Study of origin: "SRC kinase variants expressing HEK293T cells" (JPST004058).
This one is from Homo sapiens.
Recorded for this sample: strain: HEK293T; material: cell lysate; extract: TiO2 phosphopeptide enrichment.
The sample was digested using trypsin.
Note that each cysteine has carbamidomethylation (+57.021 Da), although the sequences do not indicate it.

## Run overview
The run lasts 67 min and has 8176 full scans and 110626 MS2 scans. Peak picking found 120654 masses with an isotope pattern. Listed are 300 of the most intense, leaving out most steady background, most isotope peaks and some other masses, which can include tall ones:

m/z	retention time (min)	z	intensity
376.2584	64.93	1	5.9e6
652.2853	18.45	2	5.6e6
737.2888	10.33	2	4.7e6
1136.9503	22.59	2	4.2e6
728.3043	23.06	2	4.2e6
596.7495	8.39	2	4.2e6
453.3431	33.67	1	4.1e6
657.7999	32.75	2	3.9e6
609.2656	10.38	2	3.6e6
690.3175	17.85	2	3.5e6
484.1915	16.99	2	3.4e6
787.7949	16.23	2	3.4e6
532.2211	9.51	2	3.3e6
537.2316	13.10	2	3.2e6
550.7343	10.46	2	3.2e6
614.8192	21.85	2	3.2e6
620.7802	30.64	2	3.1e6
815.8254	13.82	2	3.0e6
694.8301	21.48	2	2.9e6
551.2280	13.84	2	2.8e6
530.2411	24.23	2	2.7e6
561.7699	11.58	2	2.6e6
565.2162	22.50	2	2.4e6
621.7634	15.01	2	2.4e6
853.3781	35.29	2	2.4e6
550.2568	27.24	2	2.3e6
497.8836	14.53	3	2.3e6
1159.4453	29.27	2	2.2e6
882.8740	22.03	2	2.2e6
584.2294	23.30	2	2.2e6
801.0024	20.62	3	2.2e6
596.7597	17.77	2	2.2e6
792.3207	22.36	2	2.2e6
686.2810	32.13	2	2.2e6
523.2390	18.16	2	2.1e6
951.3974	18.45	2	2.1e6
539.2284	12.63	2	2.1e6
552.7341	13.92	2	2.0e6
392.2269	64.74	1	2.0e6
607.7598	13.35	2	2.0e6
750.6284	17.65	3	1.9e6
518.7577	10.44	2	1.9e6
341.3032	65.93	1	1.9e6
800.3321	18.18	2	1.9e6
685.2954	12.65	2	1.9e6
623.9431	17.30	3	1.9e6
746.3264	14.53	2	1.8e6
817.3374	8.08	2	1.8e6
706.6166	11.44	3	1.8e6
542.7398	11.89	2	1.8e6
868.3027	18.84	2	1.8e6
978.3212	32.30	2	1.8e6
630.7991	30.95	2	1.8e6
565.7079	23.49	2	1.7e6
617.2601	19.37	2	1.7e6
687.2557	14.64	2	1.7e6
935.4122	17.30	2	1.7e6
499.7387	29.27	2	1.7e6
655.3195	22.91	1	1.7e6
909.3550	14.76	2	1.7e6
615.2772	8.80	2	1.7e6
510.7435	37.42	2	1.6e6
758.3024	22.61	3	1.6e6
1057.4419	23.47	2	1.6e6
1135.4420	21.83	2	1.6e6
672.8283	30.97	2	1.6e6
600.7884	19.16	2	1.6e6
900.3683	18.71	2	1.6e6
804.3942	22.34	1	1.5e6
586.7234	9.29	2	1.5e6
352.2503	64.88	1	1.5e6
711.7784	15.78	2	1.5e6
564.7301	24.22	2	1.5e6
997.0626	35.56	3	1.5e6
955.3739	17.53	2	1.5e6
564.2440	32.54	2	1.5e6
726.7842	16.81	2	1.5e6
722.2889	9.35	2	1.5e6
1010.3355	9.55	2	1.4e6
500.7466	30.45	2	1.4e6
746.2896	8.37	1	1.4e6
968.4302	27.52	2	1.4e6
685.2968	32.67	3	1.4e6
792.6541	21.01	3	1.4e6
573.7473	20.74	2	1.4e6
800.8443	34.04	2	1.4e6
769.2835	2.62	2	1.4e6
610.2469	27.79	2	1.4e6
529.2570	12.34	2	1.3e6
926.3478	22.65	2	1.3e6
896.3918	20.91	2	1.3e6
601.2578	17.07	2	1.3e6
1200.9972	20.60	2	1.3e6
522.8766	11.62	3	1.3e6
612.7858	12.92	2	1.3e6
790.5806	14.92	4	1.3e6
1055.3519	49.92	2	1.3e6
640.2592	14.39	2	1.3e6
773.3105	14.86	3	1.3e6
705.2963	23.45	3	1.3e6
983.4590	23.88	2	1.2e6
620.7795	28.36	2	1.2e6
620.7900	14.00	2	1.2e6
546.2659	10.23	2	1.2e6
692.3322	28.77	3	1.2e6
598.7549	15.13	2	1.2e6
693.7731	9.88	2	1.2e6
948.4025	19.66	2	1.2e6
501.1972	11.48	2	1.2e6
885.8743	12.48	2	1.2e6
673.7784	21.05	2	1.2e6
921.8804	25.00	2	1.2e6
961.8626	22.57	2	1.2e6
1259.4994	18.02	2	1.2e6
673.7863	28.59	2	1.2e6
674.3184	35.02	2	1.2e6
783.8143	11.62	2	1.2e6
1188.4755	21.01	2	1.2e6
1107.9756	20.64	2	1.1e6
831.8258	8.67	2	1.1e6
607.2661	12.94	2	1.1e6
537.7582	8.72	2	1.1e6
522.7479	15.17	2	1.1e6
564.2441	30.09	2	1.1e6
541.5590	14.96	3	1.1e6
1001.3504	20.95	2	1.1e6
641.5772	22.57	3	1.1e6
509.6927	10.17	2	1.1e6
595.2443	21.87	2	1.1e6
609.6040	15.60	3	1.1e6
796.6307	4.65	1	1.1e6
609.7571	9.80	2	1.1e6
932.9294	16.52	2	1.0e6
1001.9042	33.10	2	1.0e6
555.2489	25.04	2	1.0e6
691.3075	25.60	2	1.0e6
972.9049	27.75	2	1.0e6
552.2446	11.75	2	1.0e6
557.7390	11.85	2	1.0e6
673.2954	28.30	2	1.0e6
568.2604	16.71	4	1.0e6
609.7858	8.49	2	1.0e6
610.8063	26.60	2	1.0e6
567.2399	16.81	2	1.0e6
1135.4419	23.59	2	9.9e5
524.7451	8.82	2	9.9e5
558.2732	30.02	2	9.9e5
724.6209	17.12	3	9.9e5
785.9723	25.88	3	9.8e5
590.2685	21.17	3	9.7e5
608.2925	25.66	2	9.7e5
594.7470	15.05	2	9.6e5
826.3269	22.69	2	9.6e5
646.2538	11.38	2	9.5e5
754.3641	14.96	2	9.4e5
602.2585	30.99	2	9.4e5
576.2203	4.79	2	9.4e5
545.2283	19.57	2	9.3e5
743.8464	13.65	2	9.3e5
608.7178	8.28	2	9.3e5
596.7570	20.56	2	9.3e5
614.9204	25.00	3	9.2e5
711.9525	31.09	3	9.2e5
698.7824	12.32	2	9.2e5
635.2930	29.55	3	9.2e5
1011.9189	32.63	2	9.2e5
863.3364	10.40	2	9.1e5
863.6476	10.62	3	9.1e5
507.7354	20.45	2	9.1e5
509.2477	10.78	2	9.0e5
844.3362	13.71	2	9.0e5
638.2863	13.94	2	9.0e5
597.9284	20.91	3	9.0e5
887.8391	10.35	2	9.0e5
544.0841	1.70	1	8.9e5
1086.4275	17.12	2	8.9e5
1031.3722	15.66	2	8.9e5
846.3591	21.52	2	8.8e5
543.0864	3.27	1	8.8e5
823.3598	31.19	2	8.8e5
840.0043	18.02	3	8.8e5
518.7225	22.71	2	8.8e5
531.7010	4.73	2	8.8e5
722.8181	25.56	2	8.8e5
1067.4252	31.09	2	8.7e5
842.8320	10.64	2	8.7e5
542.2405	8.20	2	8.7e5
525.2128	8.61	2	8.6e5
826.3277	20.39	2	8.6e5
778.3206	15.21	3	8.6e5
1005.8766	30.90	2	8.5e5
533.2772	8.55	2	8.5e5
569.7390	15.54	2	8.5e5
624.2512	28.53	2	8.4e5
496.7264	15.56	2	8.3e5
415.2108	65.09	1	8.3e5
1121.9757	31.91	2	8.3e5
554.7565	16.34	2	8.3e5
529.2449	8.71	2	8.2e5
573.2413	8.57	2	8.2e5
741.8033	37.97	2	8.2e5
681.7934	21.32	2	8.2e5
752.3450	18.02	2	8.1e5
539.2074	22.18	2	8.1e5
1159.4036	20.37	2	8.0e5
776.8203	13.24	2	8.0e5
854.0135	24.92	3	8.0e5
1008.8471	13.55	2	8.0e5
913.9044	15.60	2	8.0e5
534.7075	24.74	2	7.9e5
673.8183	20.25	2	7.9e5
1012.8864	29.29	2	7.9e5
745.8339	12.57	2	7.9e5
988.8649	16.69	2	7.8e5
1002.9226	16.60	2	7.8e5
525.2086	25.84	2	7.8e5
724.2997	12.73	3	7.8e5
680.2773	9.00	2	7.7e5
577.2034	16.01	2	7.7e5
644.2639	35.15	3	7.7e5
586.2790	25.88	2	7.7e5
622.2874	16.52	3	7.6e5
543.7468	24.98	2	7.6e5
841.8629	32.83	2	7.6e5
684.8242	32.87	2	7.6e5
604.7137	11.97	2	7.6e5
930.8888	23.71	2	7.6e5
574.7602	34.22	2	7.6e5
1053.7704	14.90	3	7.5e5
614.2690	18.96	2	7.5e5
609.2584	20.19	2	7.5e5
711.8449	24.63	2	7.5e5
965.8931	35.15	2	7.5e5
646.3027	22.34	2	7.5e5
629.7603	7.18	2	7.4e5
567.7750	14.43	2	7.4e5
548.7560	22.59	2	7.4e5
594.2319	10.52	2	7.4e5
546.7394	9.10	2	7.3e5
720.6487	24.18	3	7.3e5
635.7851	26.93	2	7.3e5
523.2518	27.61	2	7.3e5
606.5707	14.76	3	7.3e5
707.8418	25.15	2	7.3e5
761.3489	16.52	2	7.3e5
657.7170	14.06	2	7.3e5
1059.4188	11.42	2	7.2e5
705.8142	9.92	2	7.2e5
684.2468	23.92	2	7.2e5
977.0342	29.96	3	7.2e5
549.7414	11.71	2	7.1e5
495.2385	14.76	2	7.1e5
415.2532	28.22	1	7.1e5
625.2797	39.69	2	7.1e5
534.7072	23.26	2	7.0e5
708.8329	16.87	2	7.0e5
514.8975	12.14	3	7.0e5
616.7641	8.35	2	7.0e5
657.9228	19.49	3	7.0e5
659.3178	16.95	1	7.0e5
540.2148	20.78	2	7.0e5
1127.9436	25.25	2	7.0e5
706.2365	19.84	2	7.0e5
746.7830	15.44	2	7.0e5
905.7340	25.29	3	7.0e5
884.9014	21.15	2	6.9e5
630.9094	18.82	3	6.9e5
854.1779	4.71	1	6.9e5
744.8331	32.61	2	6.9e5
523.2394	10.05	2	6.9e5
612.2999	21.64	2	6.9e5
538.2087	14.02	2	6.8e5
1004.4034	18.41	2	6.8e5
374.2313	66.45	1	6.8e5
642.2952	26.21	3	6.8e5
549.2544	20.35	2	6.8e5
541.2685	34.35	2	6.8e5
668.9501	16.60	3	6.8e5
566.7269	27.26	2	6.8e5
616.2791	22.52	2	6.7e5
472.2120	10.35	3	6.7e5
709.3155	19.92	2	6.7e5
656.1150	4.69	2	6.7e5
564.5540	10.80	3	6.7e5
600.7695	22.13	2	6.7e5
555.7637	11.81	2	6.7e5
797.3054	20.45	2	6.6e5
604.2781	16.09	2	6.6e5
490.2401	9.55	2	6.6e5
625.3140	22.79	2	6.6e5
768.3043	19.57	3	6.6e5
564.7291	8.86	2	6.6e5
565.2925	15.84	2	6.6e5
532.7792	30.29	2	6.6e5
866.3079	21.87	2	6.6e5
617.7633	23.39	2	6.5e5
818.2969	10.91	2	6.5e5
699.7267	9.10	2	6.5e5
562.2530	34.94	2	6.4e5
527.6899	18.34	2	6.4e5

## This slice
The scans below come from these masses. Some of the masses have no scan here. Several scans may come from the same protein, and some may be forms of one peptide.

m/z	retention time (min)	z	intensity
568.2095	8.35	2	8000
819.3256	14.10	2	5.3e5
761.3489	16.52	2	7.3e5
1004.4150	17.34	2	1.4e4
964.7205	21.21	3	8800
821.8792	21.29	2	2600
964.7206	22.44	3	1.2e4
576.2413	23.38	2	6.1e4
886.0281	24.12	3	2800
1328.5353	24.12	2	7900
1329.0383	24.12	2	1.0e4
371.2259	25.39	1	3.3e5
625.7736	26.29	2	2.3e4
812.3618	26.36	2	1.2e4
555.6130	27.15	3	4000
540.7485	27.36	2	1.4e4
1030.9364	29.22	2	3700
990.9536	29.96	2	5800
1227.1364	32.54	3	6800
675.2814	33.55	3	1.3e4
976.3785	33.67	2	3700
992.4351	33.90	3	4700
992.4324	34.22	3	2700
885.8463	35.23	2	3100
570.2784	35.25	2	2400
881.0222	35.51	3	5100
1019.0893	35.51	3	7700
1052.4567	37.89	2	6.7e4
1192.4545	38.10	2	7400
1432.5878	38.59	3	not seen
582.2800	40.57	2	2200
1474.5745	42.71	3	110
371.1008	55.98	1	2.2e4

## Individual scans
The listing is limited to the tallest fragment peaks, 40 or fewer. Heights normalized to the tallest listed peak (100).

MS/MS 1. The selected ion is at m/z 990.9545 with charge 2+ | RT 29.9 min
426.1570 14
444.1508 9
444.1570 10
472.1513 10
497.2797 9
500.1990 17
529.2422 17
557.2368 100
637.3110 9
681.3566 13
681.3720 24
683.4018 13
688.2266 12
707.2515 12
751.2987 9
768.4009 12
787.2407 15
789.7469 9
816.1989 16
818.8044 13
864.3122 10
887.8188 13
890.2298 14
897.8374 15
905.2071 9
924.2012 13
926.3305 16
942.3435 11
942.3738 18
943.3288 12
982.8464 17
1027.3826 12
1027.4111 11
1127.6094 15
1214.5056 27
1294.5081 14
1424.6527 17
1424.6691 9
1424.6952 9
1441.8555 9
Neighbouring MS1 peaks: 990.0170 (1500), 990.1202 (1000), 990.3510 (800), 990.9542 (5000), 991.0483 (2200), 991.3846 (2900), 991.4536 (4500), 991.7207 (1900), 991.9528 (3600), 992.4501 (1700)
Assignments:
497.2797: y4
681.3720: y6
768.4009: y7
1424.6691: y13
444.1508: b3
557.2368: b4
1027.4111: b8
751.2987: b6-H2O
529.2422: a4
Putative peptide: ISY(+79.97)IPDEEVSSPSPPQR
Certainty: probable
Runners-up: none found

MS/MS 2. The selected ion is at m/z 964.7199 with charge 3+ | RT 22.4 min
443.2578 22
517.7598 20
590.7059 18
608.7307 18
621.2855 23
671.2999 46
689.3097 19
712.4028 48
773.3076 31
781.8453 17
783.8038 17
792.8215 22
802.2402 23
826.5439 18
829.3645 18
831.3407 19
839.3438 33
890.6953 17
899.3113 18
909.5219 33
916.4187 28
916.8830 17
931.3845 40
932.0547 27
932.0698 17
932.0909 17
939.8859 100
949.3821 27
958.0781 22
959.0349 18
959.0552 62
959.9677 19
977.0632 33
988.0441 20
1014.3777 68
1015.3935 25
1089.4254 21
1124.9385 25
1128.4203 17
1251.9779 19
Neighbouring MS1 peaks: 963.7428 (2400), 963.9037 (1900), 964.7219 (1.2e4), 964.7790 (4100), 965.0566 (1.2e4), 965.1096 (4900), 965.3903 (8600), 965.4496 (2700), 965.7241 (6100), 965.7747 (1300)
Assignments:
621.2855: y5
1014.3777: y8
1128.4203: y9
839.3438: b15(2+)
939.8859: b17(2+)
899.3113: y7-H2O
932.0547: prec-H3PO4(3+)
959.0349: prec-NH3(3+)
Putative peptide: RGPNYTSGY(+79.97)GTNSELSNPS(+79.97)ETESER
Certainty: unlikely
Runners-up: RGPNY(+79.97)TSGYGTNSELSNPS(+79.97)ETESER [unlikely]

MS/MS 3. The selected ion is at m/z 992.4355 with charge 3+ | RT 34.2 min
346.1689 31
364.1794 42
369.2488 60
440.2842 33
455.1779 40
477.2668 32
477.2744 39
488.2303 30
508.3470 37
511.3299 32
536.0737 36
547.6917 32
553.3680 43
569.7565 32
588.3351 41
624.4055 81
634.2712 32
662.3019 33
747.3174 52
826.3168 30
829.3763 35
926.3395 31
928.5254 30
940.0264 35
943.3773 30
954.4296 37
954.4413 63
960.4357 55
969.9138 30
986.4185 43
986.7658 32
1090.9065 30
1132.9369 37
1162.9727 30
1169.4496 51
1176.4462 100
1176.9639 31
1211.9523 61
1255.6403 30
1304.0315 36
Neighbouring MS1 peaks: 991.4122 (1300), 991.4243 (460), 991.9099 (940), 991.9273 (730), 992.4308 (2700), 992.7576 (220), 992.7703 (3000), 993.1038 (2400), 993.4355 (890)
Assignments:
588.3351: y5
1132.9369: y19(2+)
1176.4462: y20(2+)
1211.9523: y21(2+)
1304.0315: y23(2+)
369.2488: b4
440.2842: b5
553.3680: b6
624.4055: b7
960.4357: y8-NH3
1162.9727: y21-H3PO4(2+)
986.4185: prec-H2O(3+)
986.7658: prec-NH3(3+)
Putative peptide: LAALALASSENSSST(+79.97)PEECEEMSEKPK
Certainty: unlikely
Runners-up: LAALALASSENSSS(+79.97)TPEECEEMSEKPK [unlikely]; LAALALASSENSS(+79.97)STPEECEEMSEKPK [unlikely]; LAALALASSENS(+79.97)SSTPEECEEMSEKPK [unlikely]

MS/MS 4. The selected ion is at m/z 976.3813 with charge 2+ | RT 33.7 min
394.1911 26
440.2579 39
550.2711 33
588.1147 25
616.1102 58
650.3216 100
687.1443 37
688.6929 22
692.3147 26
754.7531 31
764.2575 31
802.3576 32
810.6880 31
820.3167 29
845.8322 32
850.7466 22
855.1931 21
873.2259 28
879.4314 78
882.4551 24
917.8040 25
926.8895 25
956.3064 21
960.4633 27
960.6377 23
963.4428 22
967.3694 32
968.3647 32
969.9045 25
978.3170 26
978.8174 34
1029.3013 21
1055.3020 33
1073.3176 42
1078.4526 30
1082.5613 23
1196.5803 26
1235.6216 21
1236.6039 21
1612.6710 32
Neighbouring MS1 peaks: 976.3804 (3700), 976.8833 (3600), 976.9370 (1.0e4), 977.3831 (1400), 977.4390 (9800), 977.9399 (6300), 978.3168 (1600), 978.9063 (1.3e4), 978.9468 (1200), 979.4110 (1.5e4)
Assignments:
650.3216: y5
879.4314: y7
616.1102: b3
687.1443: b4
873.2259: b6
1073.3176: b8
855.1931: b6-H2O
1055.3020: b8-H2O
588.1147: a3
967.3694: prec-H2O(2+)
Putative peptide: Y(+79.97)Y(+79.97)EAADTVTQFDNVR
Certainty: likely
Runners-up: YY(+79.97)EAADT(+79.97)VTQFDNVR [unlikely]

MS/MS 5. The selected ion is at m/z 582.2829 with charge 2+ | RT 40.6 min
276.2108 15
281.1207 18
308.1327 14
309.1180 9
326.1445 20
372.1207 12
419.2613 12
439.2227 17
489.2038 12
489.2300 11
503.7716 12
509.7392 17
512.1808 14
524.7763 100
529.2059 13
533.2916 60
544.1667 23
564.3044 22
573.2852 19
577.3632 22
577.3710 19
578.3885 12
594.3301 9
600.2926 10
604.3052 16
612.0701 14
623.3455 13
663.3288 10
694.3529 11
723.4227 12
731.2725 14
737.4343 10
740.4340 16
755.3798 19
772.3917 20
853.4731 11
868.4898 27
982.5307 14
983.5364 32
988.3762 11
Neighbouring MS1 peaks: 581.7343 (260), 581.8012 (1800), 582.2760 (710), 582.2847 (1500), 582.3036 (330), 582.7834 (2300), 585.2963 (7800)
Assignments:
577.3710: y5
740.4340: y6
868.4898: y7
982.5307: y8
326.1445: b3-H3PO4
489.2038: b4-H3PO4
772.3917: b7-H3PO4
533.2916: prec-H3PO4(2+)
Putative peptide: T(+79.97)NQYGILFK
Certainty: confident
Runners-up: none found

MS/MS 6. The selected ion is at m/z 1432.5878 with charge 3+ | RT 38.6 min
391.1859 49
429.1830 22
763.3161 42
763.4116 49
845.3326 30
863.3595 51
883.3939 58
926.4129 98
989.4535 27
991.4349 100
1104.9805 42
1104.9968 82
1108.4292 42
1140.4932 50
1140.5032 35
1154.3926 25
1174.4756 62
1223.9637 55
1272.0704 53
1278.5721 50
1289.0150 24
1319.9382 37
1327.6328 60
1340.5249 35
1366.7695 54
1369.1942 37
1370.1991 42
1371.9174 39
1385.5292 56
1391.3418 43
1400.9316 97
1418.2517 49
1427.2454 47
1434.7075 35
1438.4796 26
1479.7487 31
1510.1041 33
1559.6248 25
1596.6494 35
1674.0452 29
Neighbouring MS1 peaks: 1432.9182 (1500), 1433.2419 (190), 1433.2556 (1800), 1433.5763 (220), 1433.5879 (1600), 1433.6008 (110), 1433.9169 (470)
Assignments:
391.1859: y3
763.3161: y6
991.4349: y8
1278.5721: y11
1104.9805: y19(2+)
1140.5032: y20(2+)
863.3595: b8
Putative peptide: LSSSEETESTQCCPGS(+79.97)PVAQTESPCDLSSIVEEENTDR
Certainty: unlikely
Runners-up: LSSSEETEST(+79.97)QCCPGSPVAQTESPCDLSSIVEEENTDR [unlikely]; LSSSEETES(+79.97)TQCCPGSPVAQTESPCDLSSIVEEENTDR [unlikely]

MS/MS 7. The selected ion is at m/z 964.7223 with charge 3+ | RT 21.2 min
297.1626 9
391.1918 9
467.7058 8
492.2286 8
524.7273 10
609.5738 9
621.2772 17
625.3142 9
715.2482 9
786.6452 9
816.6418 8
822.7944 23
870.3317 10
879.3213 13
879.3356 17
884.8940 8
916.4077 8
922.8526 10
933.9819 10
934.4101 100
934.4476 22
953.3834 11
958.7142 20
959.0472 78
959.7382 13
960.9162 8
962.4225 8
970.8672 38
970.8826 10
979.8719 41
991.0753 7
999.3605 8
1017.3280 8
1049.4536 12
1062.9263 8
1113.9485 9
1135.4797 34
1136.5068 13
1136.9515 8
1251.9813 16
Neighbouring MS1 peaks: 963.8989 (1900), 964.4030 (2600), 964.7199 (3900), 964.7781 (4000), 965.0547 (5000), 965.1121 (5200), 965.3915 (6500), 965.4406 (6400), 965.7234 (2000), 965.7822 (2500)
Assignments:
391.1918: y3
621.2772: y5
934.4101: y8
467.7058: y8(2+)
524.7273: y9(2+)
1135.4797: y10
822.7944: b14(2+)
879.3356: b15(2+)
922.8526: b16(2+)
979.8719: b17(2+)
916.4077: y8-H2O
870.3317: b15-H2O(2+)
970.8672: b17-H2O(2+)
1062.9263: b19-H2O(2+)
958.7142: prec-H2O(3+)
959.0472: prec-NH3(3+)
Putative peptide: RGPNY(+79.97)TSGY(+79.97)GTNSELSNPSETESER
Certainty: possible
Runners-up: RGPNYTS(+79.97)GYGTNS(+79.97)ELSNPSETESER [unlikely]; RGPNYT(+79.97)SGYGTNS(+79.97)ELSNPSETESER [unlikely]

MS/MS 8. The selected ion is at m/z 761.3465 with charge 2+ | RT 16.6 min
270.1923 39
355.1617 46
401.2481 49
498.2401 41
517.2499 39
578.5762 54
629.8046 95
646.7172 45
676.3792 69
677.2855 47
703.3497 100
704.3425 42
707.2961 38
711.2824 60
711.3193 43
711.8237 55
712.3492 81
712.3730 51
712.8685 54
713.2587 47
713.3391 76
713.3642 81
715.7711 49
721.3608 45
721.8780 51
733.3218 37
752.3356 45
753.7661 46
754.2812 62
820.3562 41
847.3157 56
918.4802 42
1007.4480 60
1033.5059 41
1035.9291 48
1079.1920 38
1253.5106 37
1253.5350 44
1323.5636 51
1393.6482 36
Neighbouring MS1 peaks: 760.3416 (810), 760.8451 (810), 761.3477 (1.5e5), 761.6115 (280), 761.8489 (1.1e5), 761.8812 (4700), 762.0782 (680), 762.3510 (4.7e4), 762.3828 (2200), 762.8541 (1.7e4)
Assignments:
270.1923: b2
676.3792: b6
918.4802: b8
1033.5059: b9
752.3356: prec-H2O(2+)
Putative peptide: LRPPPDNQDAY(+79.97)R
Certainty: probable
Runners-up: none found

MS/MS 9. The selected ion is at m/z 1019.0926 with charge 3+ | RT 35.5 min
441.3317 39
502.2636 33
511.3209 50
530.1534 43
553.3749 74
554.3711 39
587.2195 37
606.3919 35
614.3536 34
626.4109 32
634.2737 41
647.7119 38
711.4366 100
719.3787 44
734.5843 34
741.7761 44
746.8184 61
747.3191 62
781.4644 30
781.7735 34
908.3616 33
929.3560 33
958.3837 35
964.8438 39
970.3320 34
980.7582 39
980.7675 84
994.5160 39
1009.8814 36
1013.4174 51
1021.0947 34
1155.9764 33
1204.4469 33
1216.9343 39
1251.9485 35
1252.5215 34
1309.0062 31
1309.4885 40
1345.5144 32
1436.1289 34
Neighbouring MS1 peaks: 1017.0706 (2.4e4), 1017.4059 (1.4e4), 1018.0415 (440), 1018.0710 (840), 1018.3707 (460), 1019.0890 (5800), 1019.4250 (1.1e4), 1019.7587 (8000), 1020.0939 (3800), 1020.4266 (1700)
Assignments: nothing assigned
Putative peptide: no confident match

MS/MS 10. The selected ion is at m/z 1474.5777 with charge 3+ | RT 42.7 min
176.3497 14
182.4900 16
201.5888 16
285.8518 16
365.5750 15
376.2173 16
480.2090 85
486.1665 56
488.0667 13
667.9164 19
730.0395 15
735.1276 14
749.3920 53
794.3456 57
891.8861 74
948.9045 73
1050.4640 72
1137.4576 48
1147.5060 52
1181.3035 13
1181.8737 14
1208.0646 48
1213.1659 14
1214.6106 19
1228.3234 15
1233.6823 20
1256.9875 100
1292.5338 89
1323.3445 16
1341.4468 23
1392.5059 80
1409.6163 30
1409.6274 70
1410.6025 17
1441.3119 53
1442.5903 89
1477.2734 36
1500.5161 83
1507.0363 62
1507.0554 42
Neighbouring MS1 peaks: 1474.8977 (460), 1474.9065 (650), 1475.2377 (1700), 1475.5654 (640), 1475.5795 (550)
Assignments:
749.3920: y7
1050.4640: y10
1409.6163: y13
891.8861: y17(2+)
948.9045: y18(2+)
1147.5060: y11-H2O
1292.5338: y25-H2O(2+)
Putative peptide: TQSY(+79.97)PTDWSDDESNNPFSSTDANGDSNPFDDDATSGTEVR
Certainty: unlikely
Runners-up: TQSYPTDWS(+79.97)DDESNNPFSSTDANGDSNPFDDDATSGTEVR [unlikely]; TQSYPTDWSDDESNNPFSSTDANGDS(+79.97)NPFDDDATSGTEVR [unlikely]

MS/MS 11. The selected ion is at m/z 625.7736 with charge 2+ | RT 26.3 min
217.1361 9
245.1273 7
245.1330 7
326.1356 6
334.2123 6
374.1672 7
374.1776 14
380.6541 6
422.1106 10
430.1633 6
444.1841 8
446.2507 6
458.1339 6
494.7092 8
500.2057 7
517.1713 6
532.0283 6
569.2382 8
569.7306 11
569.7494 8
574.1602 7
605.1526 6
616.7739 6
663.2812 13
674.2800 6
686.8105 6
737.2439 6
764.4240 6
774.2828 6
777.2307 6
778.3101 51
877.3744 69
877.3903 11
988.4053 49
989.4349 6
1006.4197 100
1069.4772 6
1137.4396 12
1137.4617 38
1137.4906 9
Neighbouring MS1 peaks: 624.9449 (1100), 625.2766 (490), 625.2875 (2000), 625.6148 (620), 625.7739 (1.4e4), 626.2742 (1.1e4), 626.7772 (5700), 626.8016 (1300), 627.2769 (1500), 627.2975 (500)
Assignments:
663.2812: y5
778.3101: y6
877.3744: y7
1006.4197: y8
1137.4617: y9
569.2382: y9(2+)
245.1330: b2
374.1776: b3
380.6541: y6-H2O(2+)
988.4053: y8-H2O
494.7092: y8-H2O(2+)
217.1361: a2
616.7739: prec-H2O(2+)
458.1339: internal VDY(+79.97)
517.1713: internal Y(+79.97)SVS
Putative peptide: IMEVDY(+79.97)SVSK
Certainty: confident
Runners-up: none found

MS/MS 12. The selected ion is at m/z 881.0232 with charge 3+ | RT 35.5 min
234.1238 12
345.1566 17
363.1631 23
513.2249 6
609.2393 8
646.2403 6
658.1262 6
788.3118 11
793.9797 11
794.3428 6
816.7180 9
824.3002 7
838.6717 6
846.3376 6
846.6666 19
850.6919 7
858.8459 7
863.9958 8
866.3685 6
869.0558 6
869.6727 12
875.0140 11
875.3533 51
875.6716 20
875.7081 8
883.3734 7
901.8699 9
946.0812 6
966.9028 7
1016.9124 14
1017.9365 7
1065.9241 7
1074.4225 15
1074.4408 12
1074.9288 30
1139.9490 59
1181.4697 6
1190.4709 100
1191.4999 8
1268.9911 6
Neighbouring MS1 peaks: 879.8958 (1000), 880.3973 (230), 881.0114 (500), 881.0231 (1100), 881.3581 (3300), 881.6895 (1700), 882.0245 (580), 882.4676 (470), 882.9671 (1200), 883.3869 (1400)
Assignments:
513.2249: y8(2+)
901.8699: y14(2+)
1016.9124: y16(2+)
1074.4225: y17(2+)
1139.9490: y18(2+)
1190.4709: y19(2+)
793.9797: y19(3+)
363.1631: b3
609.2393: b5
1065.9241: y17-NH3(2+)
1181.4697: y19-H2O(2+)
345.1566: b3-H2O
234.1238: a2
875.0140: prec-H2O(3+)
875.3533: prec-NH3(3+)
1074.9288: y17(2+) isotope
Putative peptide: NFTMDTESSVY(+79.97)NFEGEDYREK
Certainty: possible
Runners-up: NFTMDTESSVYNFEGEDY(+79.97)REK [possible]

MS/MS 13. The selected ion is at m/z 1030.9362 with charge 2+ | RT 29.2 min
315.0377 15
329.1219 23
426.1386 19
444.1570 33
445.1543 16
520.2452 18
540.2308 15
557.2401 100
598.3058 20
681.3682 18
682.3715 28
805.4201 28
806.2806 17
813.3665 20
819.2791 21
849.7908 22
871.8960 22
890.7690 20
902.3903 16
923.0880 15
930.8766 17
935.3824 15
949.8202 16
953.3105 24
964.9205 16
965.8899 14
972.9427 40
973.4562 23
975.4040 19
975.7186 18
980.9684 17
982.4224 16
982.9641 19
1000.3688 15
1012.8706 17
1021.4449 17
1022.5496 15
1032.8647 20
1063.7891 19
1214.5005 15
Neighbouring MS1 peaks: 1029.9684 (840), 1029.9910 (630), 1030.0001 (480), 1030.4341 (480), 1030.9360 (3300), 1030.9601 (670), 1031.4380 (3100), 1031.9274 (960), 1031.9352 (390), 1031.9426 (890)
Relative to scan 1, the neutral mass is about 79.96 Da heavier. Shared peaks include scan 1's b3, b4 and y6.
Assignments:
681.3682: y6
935.3824: y8
930.8766: y15(2+)
444.1570: b3
557.2401: b4
965.8899: y16-NH3(2+)
426.1386: b3-H2O
Putative peptide: ISY(+79.97)IPDEEVSS(+79.97)PSPPQR
Certainty: possible
Runners-up: ISY(+79.97)IPDEEVS(+79.97)SPSPPQR [unlikely]

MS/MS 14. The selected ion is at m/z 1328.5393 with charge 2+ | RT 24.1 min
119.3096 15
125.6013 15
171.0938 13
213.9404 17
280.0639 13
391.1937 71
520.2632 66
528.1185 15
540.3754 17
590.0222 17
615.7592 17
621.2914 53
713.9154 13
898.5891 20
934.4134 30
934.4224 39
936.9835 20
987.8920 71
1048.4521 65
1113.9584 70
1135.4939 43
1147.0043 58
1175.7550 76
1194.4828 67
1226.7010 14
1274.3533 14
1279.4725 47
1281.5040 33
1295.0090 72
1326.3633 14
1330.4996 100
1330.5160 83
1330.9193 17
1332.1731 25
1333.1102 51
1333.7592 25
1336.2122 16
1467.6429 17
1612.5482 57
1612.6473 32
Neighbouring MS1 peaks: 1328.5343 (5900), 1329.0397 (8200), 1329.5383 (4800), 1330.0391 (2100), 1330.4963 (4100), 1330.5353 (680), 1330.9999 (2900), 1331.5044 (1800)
Assignments:
391.1937: y3
621.2914: y5
934.4134: y8
1048.4521: y9
1135.4939: y10
1194.4828: y21(2+)
1279.4725: b12
Putative peptide: GPNY(+79.97)TSGYGTNSELSNPSETESER
Certainty: possible
Runners-up: GPNYTSGY(+79.97)GTNSELSNPSETESER [unlikely]; GPNYTSGYGTNS(+79.97)ELSNPSETESER [unlikely]

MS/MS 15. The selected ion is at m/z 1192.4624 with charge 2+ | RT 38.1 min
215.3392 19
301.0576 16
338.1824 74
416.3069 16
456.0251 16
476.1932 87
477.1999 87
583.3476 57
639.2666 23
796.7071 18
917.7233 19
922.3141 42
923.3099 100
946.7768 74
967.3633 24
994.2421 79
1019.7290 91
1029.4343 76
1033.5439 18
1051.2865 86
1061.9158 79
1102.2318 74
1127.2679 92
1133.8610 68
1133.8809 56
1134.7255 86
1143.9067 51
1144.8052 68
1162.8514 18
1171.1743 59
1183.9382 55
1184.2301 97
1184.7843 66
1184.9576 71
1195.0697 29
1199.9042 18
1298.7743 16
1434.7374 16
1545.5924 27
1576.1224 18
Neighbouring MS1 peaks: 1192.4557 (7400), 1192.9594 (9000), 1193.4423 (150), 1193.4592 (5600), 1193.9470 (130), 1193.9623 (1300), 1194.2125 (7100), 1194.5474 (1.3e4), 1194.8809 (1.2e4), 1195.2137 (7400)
Assignments:
338.1824: y2
639.2666: y5
1029.4343: y8
1545.5924: y12
1061.9158: y17(2+)
476.1932: b4-H2O
1183.9382: prec-NH3(2+)
Putative peptide: NFTMDTESSVY(+79.97)NFEGEDYR
Certainty: likely
Runners-up: NFTMDTESS(+79.97)VYNFEGEDYR [unlikely]

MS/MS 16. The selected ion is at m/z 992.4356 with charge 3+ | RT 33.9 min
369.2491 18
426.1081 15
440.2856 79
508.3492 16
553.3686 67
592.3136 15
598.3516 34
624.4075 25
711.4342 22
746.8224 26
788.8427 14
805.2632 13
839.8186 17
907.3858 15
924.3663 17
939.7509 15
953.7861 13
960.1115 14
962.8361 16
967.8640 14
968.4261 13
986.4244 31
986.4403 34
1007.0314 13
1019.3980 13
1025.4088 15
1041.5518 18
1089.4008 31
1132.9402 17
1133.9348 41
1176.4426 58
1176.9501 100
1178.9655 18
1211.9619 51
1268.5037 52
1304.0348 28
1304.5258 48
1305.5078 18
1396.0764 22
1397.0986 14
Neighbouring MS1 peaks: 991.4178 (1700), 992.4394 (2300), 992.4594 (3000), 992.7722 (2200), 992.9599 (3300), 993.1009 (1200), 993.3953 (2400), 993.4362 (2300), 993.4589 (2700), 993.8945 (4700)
Assignments:
924.3663: y15(2+)
967.8640: y16(2+)
1089.4008: y18(2+)
1132.9402: y19(2+)
1176.4426: y20(2+)
1211.9619: y21(2+)
1268.5037: y22(2+)
1304.0348: y23(2+)
1396.0764: y25(2+)
369.2491: b4
440.2856: b5
553.3686: b6
624.4075: b7
711.4342: b8
1041.5518: b11
986.4244: prec-H2O(3+)
1176.9501: y20(2+) isotope
1304.5258: y23(2+) isotope
Putative peptide: LAALALASSENSSSTPEECEEMS(+79.97)EKPK
Certainty: unlikely
Runners-up: LAALALASSENSSST(+79.97)PEECEEMSEKPK [unlikely]; LAALALASSENSSS(+79.97)TPEECEEMSEKPK [unlikely]; LAALALASSENSS(+79.97)STPEECEEMSEKPK [unlikely]

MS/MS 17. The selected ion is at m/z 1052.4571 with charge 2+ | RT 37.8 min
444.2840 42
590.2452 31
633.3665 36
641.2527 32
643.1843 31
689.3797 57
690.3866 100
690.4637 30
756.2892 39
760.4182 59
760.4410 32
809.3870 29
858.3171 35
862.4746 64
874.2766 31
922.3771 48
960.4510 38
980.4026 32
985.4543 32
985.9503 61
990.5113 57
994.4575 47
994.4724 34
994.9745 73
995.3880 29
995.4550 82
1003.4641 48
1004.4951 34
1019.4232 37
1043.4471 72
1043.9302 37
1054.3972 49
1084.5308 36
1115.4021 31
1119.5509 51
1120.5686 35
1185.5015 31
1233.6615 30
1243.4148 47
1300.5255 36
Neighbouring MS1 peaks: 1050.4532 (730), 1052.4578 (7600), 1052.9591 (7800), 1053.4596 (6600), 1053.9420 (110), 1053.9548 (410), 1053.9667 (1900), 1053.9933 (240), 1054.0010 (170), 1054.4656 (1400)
Assignments:
444.2840: y4
689.3797: y7
760.4182: y8
990.5113: y10
1119.5509: y11
1003.4641: prec-H3PO4(2+)
1043.4471: prec-H2O(2+)
1043.9302: prec-NH3(2+)
Putative peptide: EELMS(+79.97)SDLEETAGSTSIPK
Certainty: possible
Runners-up: EELMSS(+79.97)DLEETAGSTSIPK [possible]

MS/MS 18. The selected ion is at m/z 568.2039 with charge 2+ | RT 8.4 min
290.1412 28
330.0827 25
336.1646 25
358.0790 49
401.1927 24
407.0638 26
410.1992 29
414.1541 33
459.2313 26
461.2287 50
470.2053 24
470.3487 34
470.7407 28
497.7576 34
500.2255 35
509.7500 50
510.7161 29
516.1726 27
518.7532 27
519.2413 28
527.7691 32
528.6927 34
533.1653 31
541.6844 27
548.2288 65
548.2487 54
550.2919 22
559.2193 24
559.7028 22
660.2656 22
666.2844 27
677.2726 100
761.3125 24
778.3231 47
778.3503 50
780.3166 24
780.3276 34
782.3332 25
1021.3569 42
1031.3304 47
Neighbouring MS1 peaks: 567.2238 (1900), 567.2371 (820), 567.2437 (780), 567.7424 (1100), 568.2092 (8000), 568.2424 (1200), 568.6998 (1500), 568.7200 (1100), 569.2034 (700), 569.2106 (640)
Assignments:
290.1412: y2
548.2288: y4
677.2726: y5
778.3231: y6
1021.3569: y7
358.0790: b2
330.0827: a2
Putative peptide: NY(+79.97)TEEEDR
Certainty: confident
Runners-up: none found

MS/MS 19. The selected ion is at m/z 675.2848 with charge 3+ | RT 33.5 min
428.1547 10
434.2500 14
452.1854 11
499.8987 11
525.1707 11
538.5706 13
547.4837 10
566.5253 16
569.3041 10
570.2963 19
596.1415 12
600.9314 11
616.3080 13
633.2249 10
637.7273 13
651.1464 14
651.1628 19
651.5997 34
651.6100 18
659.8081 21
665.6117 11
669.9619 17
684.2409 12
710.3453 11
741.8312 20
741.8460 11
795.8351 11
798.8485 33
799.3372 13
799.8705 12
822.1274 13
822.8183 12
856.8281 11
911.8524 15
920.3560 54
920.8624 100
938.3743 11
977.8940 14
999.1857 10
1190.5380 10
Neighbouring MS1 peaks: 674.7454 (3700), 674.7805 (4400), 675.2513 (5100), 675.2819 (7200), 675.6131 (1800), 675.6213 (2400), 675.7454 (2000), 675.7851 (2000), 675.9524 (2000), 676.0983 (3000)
Assignments:
659.8081: y11(2+)
798.8485: y13(2+)
920.3560: y14(2+)
651.5997: y15(3+)
428.1547: b3
911.8524: y14-NH3(2+)
525.1707: b4-H2O
856.8281: b14-H2O(2+)
452.1854: internal GQEH
920.8624: y14(2+) isotope
Putative peptide: ALY(+79.97)DYEGQEHDELSFK
Certainty: possible
Runners-up: none found

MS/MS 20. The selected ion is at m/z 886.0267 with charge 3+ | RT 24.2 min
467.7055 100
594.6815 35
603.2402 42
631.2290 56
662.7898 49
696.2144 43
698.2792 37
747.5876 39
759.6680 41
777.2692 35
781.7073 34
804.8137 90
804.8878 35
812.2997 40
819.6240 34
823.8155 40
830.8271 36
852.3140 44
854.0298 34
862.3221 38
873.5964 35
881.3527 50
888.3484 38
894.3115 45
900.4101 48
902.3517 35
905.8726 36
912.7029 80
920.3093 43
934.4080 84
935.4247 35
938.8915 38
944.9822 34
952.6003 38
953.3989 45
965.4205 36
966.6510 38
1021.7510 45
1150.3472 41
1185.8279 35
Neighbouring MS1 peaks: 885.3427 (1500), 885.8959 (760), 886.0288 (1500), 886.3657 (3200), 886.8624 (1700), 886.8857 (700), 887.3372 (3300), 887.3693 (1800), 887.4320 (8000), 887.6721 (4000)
Assignments:
934.4080: y8
467.7055: y8(2+)
920.3093: b8
603.2402: b6-NH3
Putative peptide: GPNYTSGY(+79.97)GTNSELSNPSETESER
Certainty: possible
Runners-up: GPNY(+79.97)TSGYGTNSELSNPSETESER [unlikely]

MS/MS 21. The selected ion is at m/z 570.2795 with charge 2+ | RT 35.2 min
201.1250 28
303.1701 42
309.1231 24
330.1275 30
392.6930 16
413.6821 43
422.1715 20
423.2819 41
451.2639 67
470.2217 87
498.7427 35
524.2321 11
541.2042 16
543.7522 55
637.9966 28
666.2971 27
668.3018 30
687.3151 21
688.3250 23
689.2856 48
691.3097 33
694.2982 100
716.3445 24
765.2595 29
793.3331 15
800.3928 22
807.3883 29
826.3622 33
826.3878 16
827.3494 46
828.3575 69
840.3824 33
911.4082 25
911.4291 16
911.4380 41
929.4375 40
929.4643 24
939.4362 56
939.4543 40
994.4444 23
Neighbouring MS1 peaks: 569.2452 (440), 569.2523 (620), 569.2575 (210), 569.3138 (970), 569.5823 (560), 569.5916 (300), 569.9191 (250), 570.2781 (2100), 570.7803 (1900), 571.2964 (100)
Assignments:
689.2856: y5
826.3622: y6
413.6821: y6(2+)
939.4362: y7
470.2217: y7(2+)
201.1250: b2
451.2639: b4
694.2982: b5
807.3883: b6
Putative peptide: SILHY(+79.97)IADK
Certainty: confident
Runners-up: none found

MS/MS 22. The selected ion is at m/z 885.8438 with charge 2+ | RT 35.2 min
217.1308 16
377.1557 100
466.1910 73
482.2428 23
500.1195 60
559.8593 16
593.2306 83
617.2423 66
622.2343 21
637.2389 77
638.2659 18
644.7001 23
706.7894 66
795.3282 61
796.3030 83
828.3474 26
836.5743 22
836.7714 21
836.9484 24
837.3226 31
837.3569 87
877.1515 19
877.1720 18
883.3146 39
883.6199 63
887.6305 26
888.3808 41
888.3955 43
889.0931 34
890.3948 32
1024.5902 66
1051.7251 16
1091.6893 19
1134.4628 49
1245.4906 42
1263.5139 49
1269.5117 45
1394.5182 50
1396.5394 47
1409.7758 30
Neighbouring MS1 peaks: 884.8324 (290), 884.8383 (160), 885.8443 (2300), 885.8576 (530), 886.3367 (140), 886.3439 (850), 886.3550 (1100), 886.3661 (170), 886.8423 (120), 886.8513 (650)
Assignments:
888.3808: y6
1134.4628: y8
1263.5139: y9
1394.5182: y10
377.1557: b4
637.2389: b6
883.3146: b8
1245.4906: y9-H2O
Putative peptide: (-17.03)-QAHGMEMDY(+79.97)EEVIR
Certainty: probable
Runners-up: none found

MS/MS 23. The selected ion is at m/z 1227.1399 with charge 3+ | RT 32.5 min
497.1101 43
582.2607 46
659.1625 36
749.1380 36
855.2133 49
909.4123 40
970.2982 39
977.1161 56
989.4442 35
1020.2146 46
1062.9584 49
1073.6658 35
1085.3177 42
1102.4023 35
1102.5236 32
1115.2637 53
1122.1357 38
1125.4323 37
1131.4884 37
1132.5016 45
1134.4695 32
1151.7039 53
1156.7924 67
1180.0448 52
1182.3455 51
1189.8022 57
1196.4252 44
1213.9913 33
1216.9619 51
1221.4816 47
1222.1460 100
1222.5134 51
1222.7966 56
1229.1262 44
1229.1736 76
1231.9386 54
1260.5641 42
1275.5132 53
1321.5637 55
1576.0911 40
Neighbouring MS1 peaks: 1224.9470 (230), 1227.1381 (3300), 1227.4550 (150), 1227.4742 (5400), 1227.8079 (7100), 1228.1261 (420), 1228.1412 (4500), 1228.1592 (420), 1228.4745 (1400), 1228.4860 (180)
Assignments: nothing assigned
Putative peptide: unassigned

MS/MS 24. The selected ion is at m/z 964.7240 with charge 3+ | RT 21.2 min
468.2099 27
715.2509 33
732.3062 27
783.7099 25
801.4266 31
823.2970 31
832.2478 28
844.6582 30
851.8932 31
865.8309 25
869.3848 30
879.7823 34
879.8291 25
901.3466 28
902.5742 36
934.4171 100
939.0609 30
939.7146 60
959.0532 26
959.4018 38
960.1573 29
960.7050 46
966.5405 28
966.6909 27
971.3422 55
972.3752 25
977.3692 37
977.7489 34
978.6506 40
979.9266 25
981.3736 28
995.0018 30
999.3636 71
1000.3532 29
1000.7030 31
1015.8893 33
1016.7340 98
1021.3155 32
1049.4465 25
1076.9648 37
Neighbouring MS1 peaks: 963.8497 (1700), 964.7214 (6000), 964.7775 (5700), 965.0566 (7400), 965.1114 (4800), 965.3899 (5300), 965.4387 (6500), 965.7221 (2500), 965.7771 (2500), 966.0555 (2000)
Assignments:
934.4171: y8
732.3062: y6-H2O
981.3736: y17-H2O(2+)
971.3422: b17-NH3(2+)
959.0532: prec-NH3(3+)
Putative peptide: RGPNY(+79.97)TSGY(+79.97)GTNSELSNPSETESER
Certainty: unlikely
Runners-up: RGPNYTSGY(+79.97)GTNSELS(+79.97)NPSETESER [unlikely]; RGPNY(+79.97)TSGYGTNSELS(+79.97)NPSETESER [unlikely]

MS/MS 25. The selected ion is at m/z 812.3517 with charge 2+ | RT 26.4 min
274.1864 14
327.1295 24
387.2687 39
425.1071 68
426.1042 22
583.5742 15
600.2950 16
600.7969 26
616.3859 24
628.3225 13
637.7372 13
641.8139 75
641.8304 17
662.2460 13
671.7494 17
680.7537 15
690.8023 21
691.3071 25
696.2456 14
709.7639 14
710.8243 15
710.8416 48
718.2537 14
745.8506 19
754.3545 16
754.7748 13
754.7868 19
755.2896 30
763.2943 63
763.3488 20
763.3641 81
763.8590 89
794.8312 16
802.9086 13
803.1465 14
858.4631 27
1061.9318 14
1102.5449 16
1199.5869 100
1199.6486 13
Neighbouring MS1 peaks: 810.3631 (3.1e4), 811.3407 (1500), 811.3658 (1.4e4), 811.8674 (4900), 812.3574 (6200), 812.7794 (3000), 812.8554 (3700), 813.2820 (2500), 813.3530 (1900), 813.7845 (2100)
Assignments:
274.1864: y2
387.2687: y3
858.4631: y7
1102.5449: y9
1199.5869: y10
600.2950: y10(2+)
690.8023: y11(2+)
425.1071: b3
641.8139: y11-H3PO4(2+)
327.1295: b3-H3PO4
763.3641: prec-H3PO4(2+)
691.3071: y11(2+) isotope
763.8590: prec-H3PO4(2+) isotope
Putative peptide: DQT(+79.97)PDENEEVIVR
Certainty: confident
Runners-up: none found

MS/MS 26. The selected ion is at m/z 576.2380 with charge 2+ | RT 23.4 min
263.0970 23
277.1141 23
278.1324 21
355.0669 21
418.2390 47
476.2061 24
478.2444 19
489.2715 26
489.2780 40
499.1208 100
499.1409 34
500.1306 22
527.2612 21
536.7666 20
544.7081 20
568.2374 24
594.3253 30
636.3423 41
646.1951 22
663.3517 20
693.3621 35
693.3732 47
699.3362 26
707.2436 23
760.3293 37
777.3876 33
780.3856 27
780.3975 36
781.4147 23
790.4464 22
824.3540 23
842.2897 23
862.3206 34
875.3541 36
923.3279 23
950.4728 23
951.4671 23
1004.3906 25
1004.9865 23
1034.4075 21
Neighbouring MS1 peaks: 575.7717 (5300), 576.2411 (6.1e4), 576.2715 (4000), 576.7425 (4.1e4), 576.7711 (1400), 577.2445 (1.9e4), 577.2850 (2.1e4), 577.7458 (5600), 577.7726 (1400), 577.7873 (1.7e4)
Assignments:
760.3293: y6
875.3541: y7
1004.3906: y8
277.1141: b2
Putative peptide: FEDSPSY(+79.97)VK
Certainty: likely
Runners-up: FEDS(+79.97)PSYVK [unlikely]; FEDSPS(+79.97)YVK [unlikely]

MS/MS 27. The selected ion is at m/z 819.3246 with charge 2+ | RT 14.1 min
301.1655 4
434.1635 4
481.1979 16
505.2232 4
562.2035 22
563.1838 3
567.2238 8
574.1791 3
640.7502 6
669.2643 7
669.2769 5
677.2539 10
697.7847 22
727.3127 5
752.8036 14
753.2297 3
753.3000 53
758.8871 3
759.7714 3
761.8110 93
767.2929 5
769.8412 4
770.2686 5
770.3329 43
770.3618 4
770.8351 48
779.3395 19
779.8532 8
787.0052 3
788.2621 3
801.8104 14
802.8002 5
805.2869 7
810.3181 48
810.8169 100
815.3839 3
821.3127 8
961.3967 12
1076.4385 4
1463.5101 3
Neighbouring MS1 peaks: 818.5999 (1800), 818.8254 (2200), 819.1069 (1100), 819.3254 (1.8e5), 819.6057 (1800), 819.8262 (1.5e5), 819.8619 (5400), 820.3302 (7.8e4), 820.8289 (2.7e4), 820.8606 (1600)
Assignments:
562.2035: y4
805.2869: y6
961.3967: y7
481.1979: y7(2+)
567.2238: y9(2+)
640.7502: y10(2+)
669.2643: y11(2+)
697.7847: y12(2+)
761.8110: y13(2+)
677.2539: b7
1076.4385: b10
1463.5101: b13
301.1655: y3-H2O
788.2621: y6-NH3
752.8036: y13-H2O(2+)
753.3000: y13-NH3(2+)
770.3329: prec-H3PO4(2+)
810.3181: prec-H2O(2+)
810.8169: prec-NH3(2+)
770.8351: prec-H3PO4(2+) isotope
Putative peptide: DQGGFGDRNEY(+79.97)GSR
Certainty: confident
Runners-up: none found

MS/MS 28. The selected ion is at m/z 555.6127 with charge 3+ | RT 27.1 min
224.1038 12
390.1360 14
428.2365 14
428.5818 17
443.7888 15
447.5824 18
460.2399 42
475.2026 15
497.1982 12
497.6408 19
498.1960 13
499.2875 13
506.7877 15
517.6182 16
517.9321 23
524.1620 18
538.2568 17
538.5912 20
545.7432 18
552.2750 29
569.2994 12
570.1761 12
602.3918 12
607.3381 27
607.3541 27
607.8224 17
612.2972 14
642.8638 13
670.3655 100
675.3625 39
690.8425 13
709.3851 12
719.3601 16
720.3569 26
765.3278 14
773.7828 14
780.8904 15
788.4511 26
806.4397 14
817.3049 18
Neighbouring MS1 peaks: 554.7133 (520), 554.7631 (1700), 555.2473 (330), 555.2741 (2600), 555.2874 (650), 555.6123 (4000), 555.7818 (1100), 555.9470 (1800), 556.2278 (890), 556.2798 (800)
Assignments:
460.2399: y4
675.3625: y6
788.4511: y7
607.3381: y11(2+)
690.8425: y12(2+)
719.3601: y13(2+)
499.2875: y9-H2O(2+)
670.3655: y13-H3PO4(2+)
552.2750: b6-H3PO4
Putative peptide: NLGS(+79.97)PTQVISKPESK
Certainty: confident
Runners-up: none found

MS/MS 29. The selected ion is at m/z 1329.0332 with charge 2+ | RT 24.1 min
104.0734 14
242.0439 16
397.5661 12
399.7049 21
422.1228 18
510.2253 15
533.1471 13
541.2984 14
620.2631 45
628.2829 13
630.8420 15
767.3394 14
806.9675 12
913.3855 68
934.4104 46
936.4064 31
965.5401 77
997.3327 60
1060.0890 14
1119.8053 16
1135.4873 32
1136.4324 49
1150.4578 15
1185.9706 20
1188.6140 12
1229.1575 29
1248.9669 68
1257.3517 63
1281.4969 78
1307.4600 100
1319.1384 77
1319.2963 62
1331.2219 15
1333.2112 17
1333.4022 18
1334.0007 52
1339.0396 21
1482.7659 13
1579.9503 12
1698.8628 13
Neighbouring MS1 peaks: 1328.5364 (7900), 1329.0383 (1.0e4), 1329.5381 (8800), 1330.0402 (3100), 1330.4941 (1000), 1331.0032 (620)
Assignments:
934.4104: y8
1135.4873: y10
1185.9706: y21-NH3(2+)
Putative peptide: GPN(+0.98)YTSGY(+79.97)GTNSELSNPSETESER
Certainty: unlikely
Runners-up: GPNY(+79.97)TSGYGTNSELSNPSETESER picked at isotope +1 [unlikely]; GPNYTSGY(+79.97)GTN(+0.98)SELSNPSETESER [unlikely]; GPNYTSGY(+79.97)GTNSELSNPSETESER picked at isotope +1 [unlikely]

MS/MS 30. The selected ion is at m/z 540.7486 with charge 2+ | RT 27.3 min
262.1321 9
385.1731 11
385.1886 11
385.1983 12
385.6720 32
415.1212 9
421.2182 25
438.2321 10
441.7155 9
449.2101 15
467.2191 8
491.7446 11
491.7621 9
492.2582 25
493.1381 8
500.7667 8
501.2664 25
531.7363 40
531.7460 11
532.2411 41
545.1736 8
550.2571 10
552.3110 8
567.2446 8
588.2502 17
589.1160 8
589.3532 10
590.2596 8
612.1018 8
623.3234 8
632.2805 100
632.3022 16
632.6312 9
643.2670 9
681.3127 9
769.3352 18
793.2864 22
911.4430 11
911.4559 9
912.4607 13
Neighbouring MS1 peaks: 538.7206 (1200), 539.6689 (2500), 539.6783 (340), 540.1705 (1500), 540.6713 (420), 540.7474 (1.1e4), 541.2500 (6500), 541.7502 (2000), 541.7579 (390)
Assignments:
632.2805: y4
769.3352: y5
385.1731: y5(2+)
441.7155: y6(2+)
449.2101: b4
550.2571: b5
793.2864: b6
421.2182: a4
491.7621: prec-H3PO4(2+)
531.7460: prec-H2O(2+)
532.2411: prec-NH3(2+)
Putative peptide: (-17.03)-QSLHTY(+79.97)LR
Certainty: confident
Runners-up: none found

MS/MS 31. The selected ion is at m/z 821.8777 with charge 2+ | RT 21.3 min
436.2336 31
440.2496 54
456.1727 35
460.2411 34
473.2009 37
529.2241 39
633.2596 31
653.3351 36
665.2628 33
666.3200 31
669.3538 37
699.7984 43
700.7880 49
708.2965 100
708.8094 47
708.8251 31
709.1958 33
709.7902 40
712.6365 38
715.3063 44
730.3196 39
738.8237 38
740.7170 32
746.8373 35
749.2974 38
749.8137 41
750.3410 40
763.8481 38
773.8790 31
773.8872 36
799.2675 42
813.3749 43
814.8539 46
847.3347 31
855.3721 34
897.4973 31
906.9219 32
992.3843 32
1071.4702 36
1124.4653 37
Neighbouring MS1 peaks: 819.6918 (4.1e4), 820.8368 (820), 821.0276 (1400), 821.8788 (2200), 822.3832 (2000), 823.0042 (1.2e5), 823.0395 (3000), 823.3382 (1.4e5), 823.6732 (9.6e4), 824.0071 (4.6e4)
Assignments: nothing assigned
Putative peptide: none found

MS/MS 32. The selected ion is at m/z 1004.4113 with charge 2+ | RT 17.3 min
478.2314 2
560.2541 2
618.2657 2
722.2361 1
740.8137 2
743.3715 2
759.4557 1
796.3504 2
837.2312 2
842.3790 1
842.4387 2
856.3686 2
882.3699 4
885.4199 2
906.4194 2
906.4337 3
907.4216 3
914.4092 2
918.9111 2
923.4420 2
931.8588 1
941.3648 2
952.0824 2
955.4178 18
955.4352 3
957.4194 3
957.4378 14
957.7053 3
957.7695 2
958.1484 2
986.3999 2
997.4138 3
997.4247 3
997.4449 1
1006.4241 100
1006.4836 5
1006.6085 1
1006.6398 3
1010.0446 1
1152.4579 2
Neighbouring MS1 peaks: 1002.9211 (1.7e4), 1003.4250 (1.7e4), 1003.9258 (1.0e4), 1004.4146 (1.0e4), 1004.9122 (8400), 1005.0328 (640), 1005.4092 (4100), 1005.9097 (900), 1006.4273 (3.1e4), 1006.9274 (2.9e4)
Assignments:
856.3686: y6
560.2541: b5
1152.4579: b10
842.3790: b8-H3PO4
882.3699: b15-H3PO4(2+)
955.4178: prec-H3PO4(2+)
Putative peptide: TLTDEVNS(+79.97)PDS(+79.97)DRRDK
Certainty: likely
Runners-up: T(+79.97)LTDEVNSPDS(+79.97)DRRDK [unlikely]

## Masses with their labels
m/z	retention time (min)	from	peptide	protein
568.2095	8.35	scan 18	NY(+79.97)TEEEDR	SMARCA5 (or a close relative)
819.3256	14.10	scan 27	DQGGFGDRNEY(+79.97)GSR	KHSRP
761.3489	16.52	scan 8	LRPPPDNQDAY(+79.97)R	TAF6
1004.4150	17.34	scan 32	TLTDEVNS(+79.97)PDS(+79.97)DRRDK (site uncertain)	SMARCC2
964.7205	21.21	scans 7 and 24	RGPNY(+79.97)TSGY(+79.97)GTNSELSNPSETESER (uncertain)	FXR1, if the peptide is right
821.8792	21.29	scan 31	unlabelled	-
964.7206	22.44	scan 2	RGPNYTSGY(+79.97)GTNSELSNPS(+79.97)ETESER (only a guess)	FXR1, if the peptide is right
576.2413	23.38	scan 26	FEDSPSY(+79.97)VK (site uncertain)	SMARCA5
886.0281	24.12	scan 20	GPNYTSGY(+79.97)GTNSELSNPSETESER (only a guess)	FXR1, if the peptide is right
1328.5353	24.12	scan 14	GPNY(+79.97)TSGYGTNSELSNPSETESER (only a guess)	FXR1, if the peptide is right
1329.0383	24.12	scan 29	GPN(+0.98)YTSGY(+79.97)GTNSELSNPSETESER (only a guess)	FXR1, if the peptide is right
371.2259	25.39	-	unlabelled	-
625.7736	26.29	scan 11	IMEVDY(+79.97)SVSK	IGF2BP2
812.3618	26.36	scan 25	DQT(+79.97)PDENEEVIVR	IGF2BP2
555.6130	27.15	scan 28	NLGS(+79.97)PTQVISKPESK	TINF2
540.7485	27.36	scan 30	(-17.03)-QSLHTY(+79.97)LR	NOP56
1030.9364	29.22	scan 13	ISY(+79.97)IPDEEVSS(+79.97)PSPPQR (site uncertain)	IGF2BP2
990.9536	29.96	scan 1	ISY(+79.97)IPDEEVSSPSPPQR	IGF2BP2
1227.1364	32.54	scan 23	unlabelled	-
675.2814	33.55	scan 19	ALY(+79.97)DYEGQEHDELSFK (uncertain)	PACSIN2, if the peptide is right
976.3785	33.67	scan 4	Y(+79.97)Y(+79.97)EAADTVTQFDNVR (site uncertain)	SMARCC2
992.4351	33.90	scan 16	LAALALASSENSSSTPEECEEMS(+79.97)EKPK (only a guess)	NOP56, if the peptide is right
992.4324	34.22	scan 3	LAALALASSENSSST(+79.97)PEECEEMSEKPK (only a guess)	NOP56, if the peptide is right
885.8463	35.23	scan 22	(-17.03)-QAHGMEMDY(+79.97)EEVIR	STXBP4
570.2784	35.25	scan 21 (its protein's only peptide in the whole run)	SILHY(+79.97)IADK	GSTA4 (rests on one peptide)
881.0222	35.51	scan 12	NFTMDTESSVY(+79.97)NFEGEDYREK (site uncertain)	SMARCA5
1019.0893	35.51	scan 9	unlabelled	-
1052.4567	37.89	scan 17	EELMS(+79.97)SDLEETAGSTSIPK (site uncertain)	NOP56
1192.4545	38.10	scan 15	NFTMDTESSVY(+79.97)NFEGEDYR (site uncertain)	SMARCA5
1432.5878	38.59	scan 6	LSSSEETESTQCCPGS(+79.97)PVAQTESPCDLSSIVEEENTDR (only a guess)	AKAP13, if the peptide is right
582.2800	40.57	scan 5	T(+79.97)NQYGILFK	SKIC8
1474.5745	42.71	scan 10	TQSY(+79.97)PTDWSDDESNNPFSSTDANGDSNPFDDDATSGTEVR (only a guess)	PACSIN2, if the peptide is right
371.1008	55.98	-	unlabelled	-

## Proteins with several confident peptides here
- Scans 1, 11, 13 and 25: 3 peptides of Insulin-like growth factor 2 mRNA-binding protein 2 (IGF2BP2, Q9Y6M1). These scans cover residues 68-77, 152-168 and 548-560 of its 599 residues.
- Scans 4 and 32: 2 peptides of SWI/SNF complex subunit SMARCC2 (SMARCC2, Q8TAQ2). These scans cover residues 14-28 and 276-291 of its 1214 residues.
- Scans 12, 15, 18 and 26: 4 peptides of SWI/SNF-related matrix-associated actin-dependent regulator of chromatin subfamily A member 5 (SMARCA5, O60264). These scans cover residues 168-176, 702-722 and 946-953 of its 1052 residues. 1 of the peptides could also come from a close relative.
- Scans 17 and 30: 2 peptides of Nucleolar protein 56 (NOP56, O00567). These scans cover residues 279-286 and 515-533 of its 594 residues. Scans 3 and 16 may belong here too.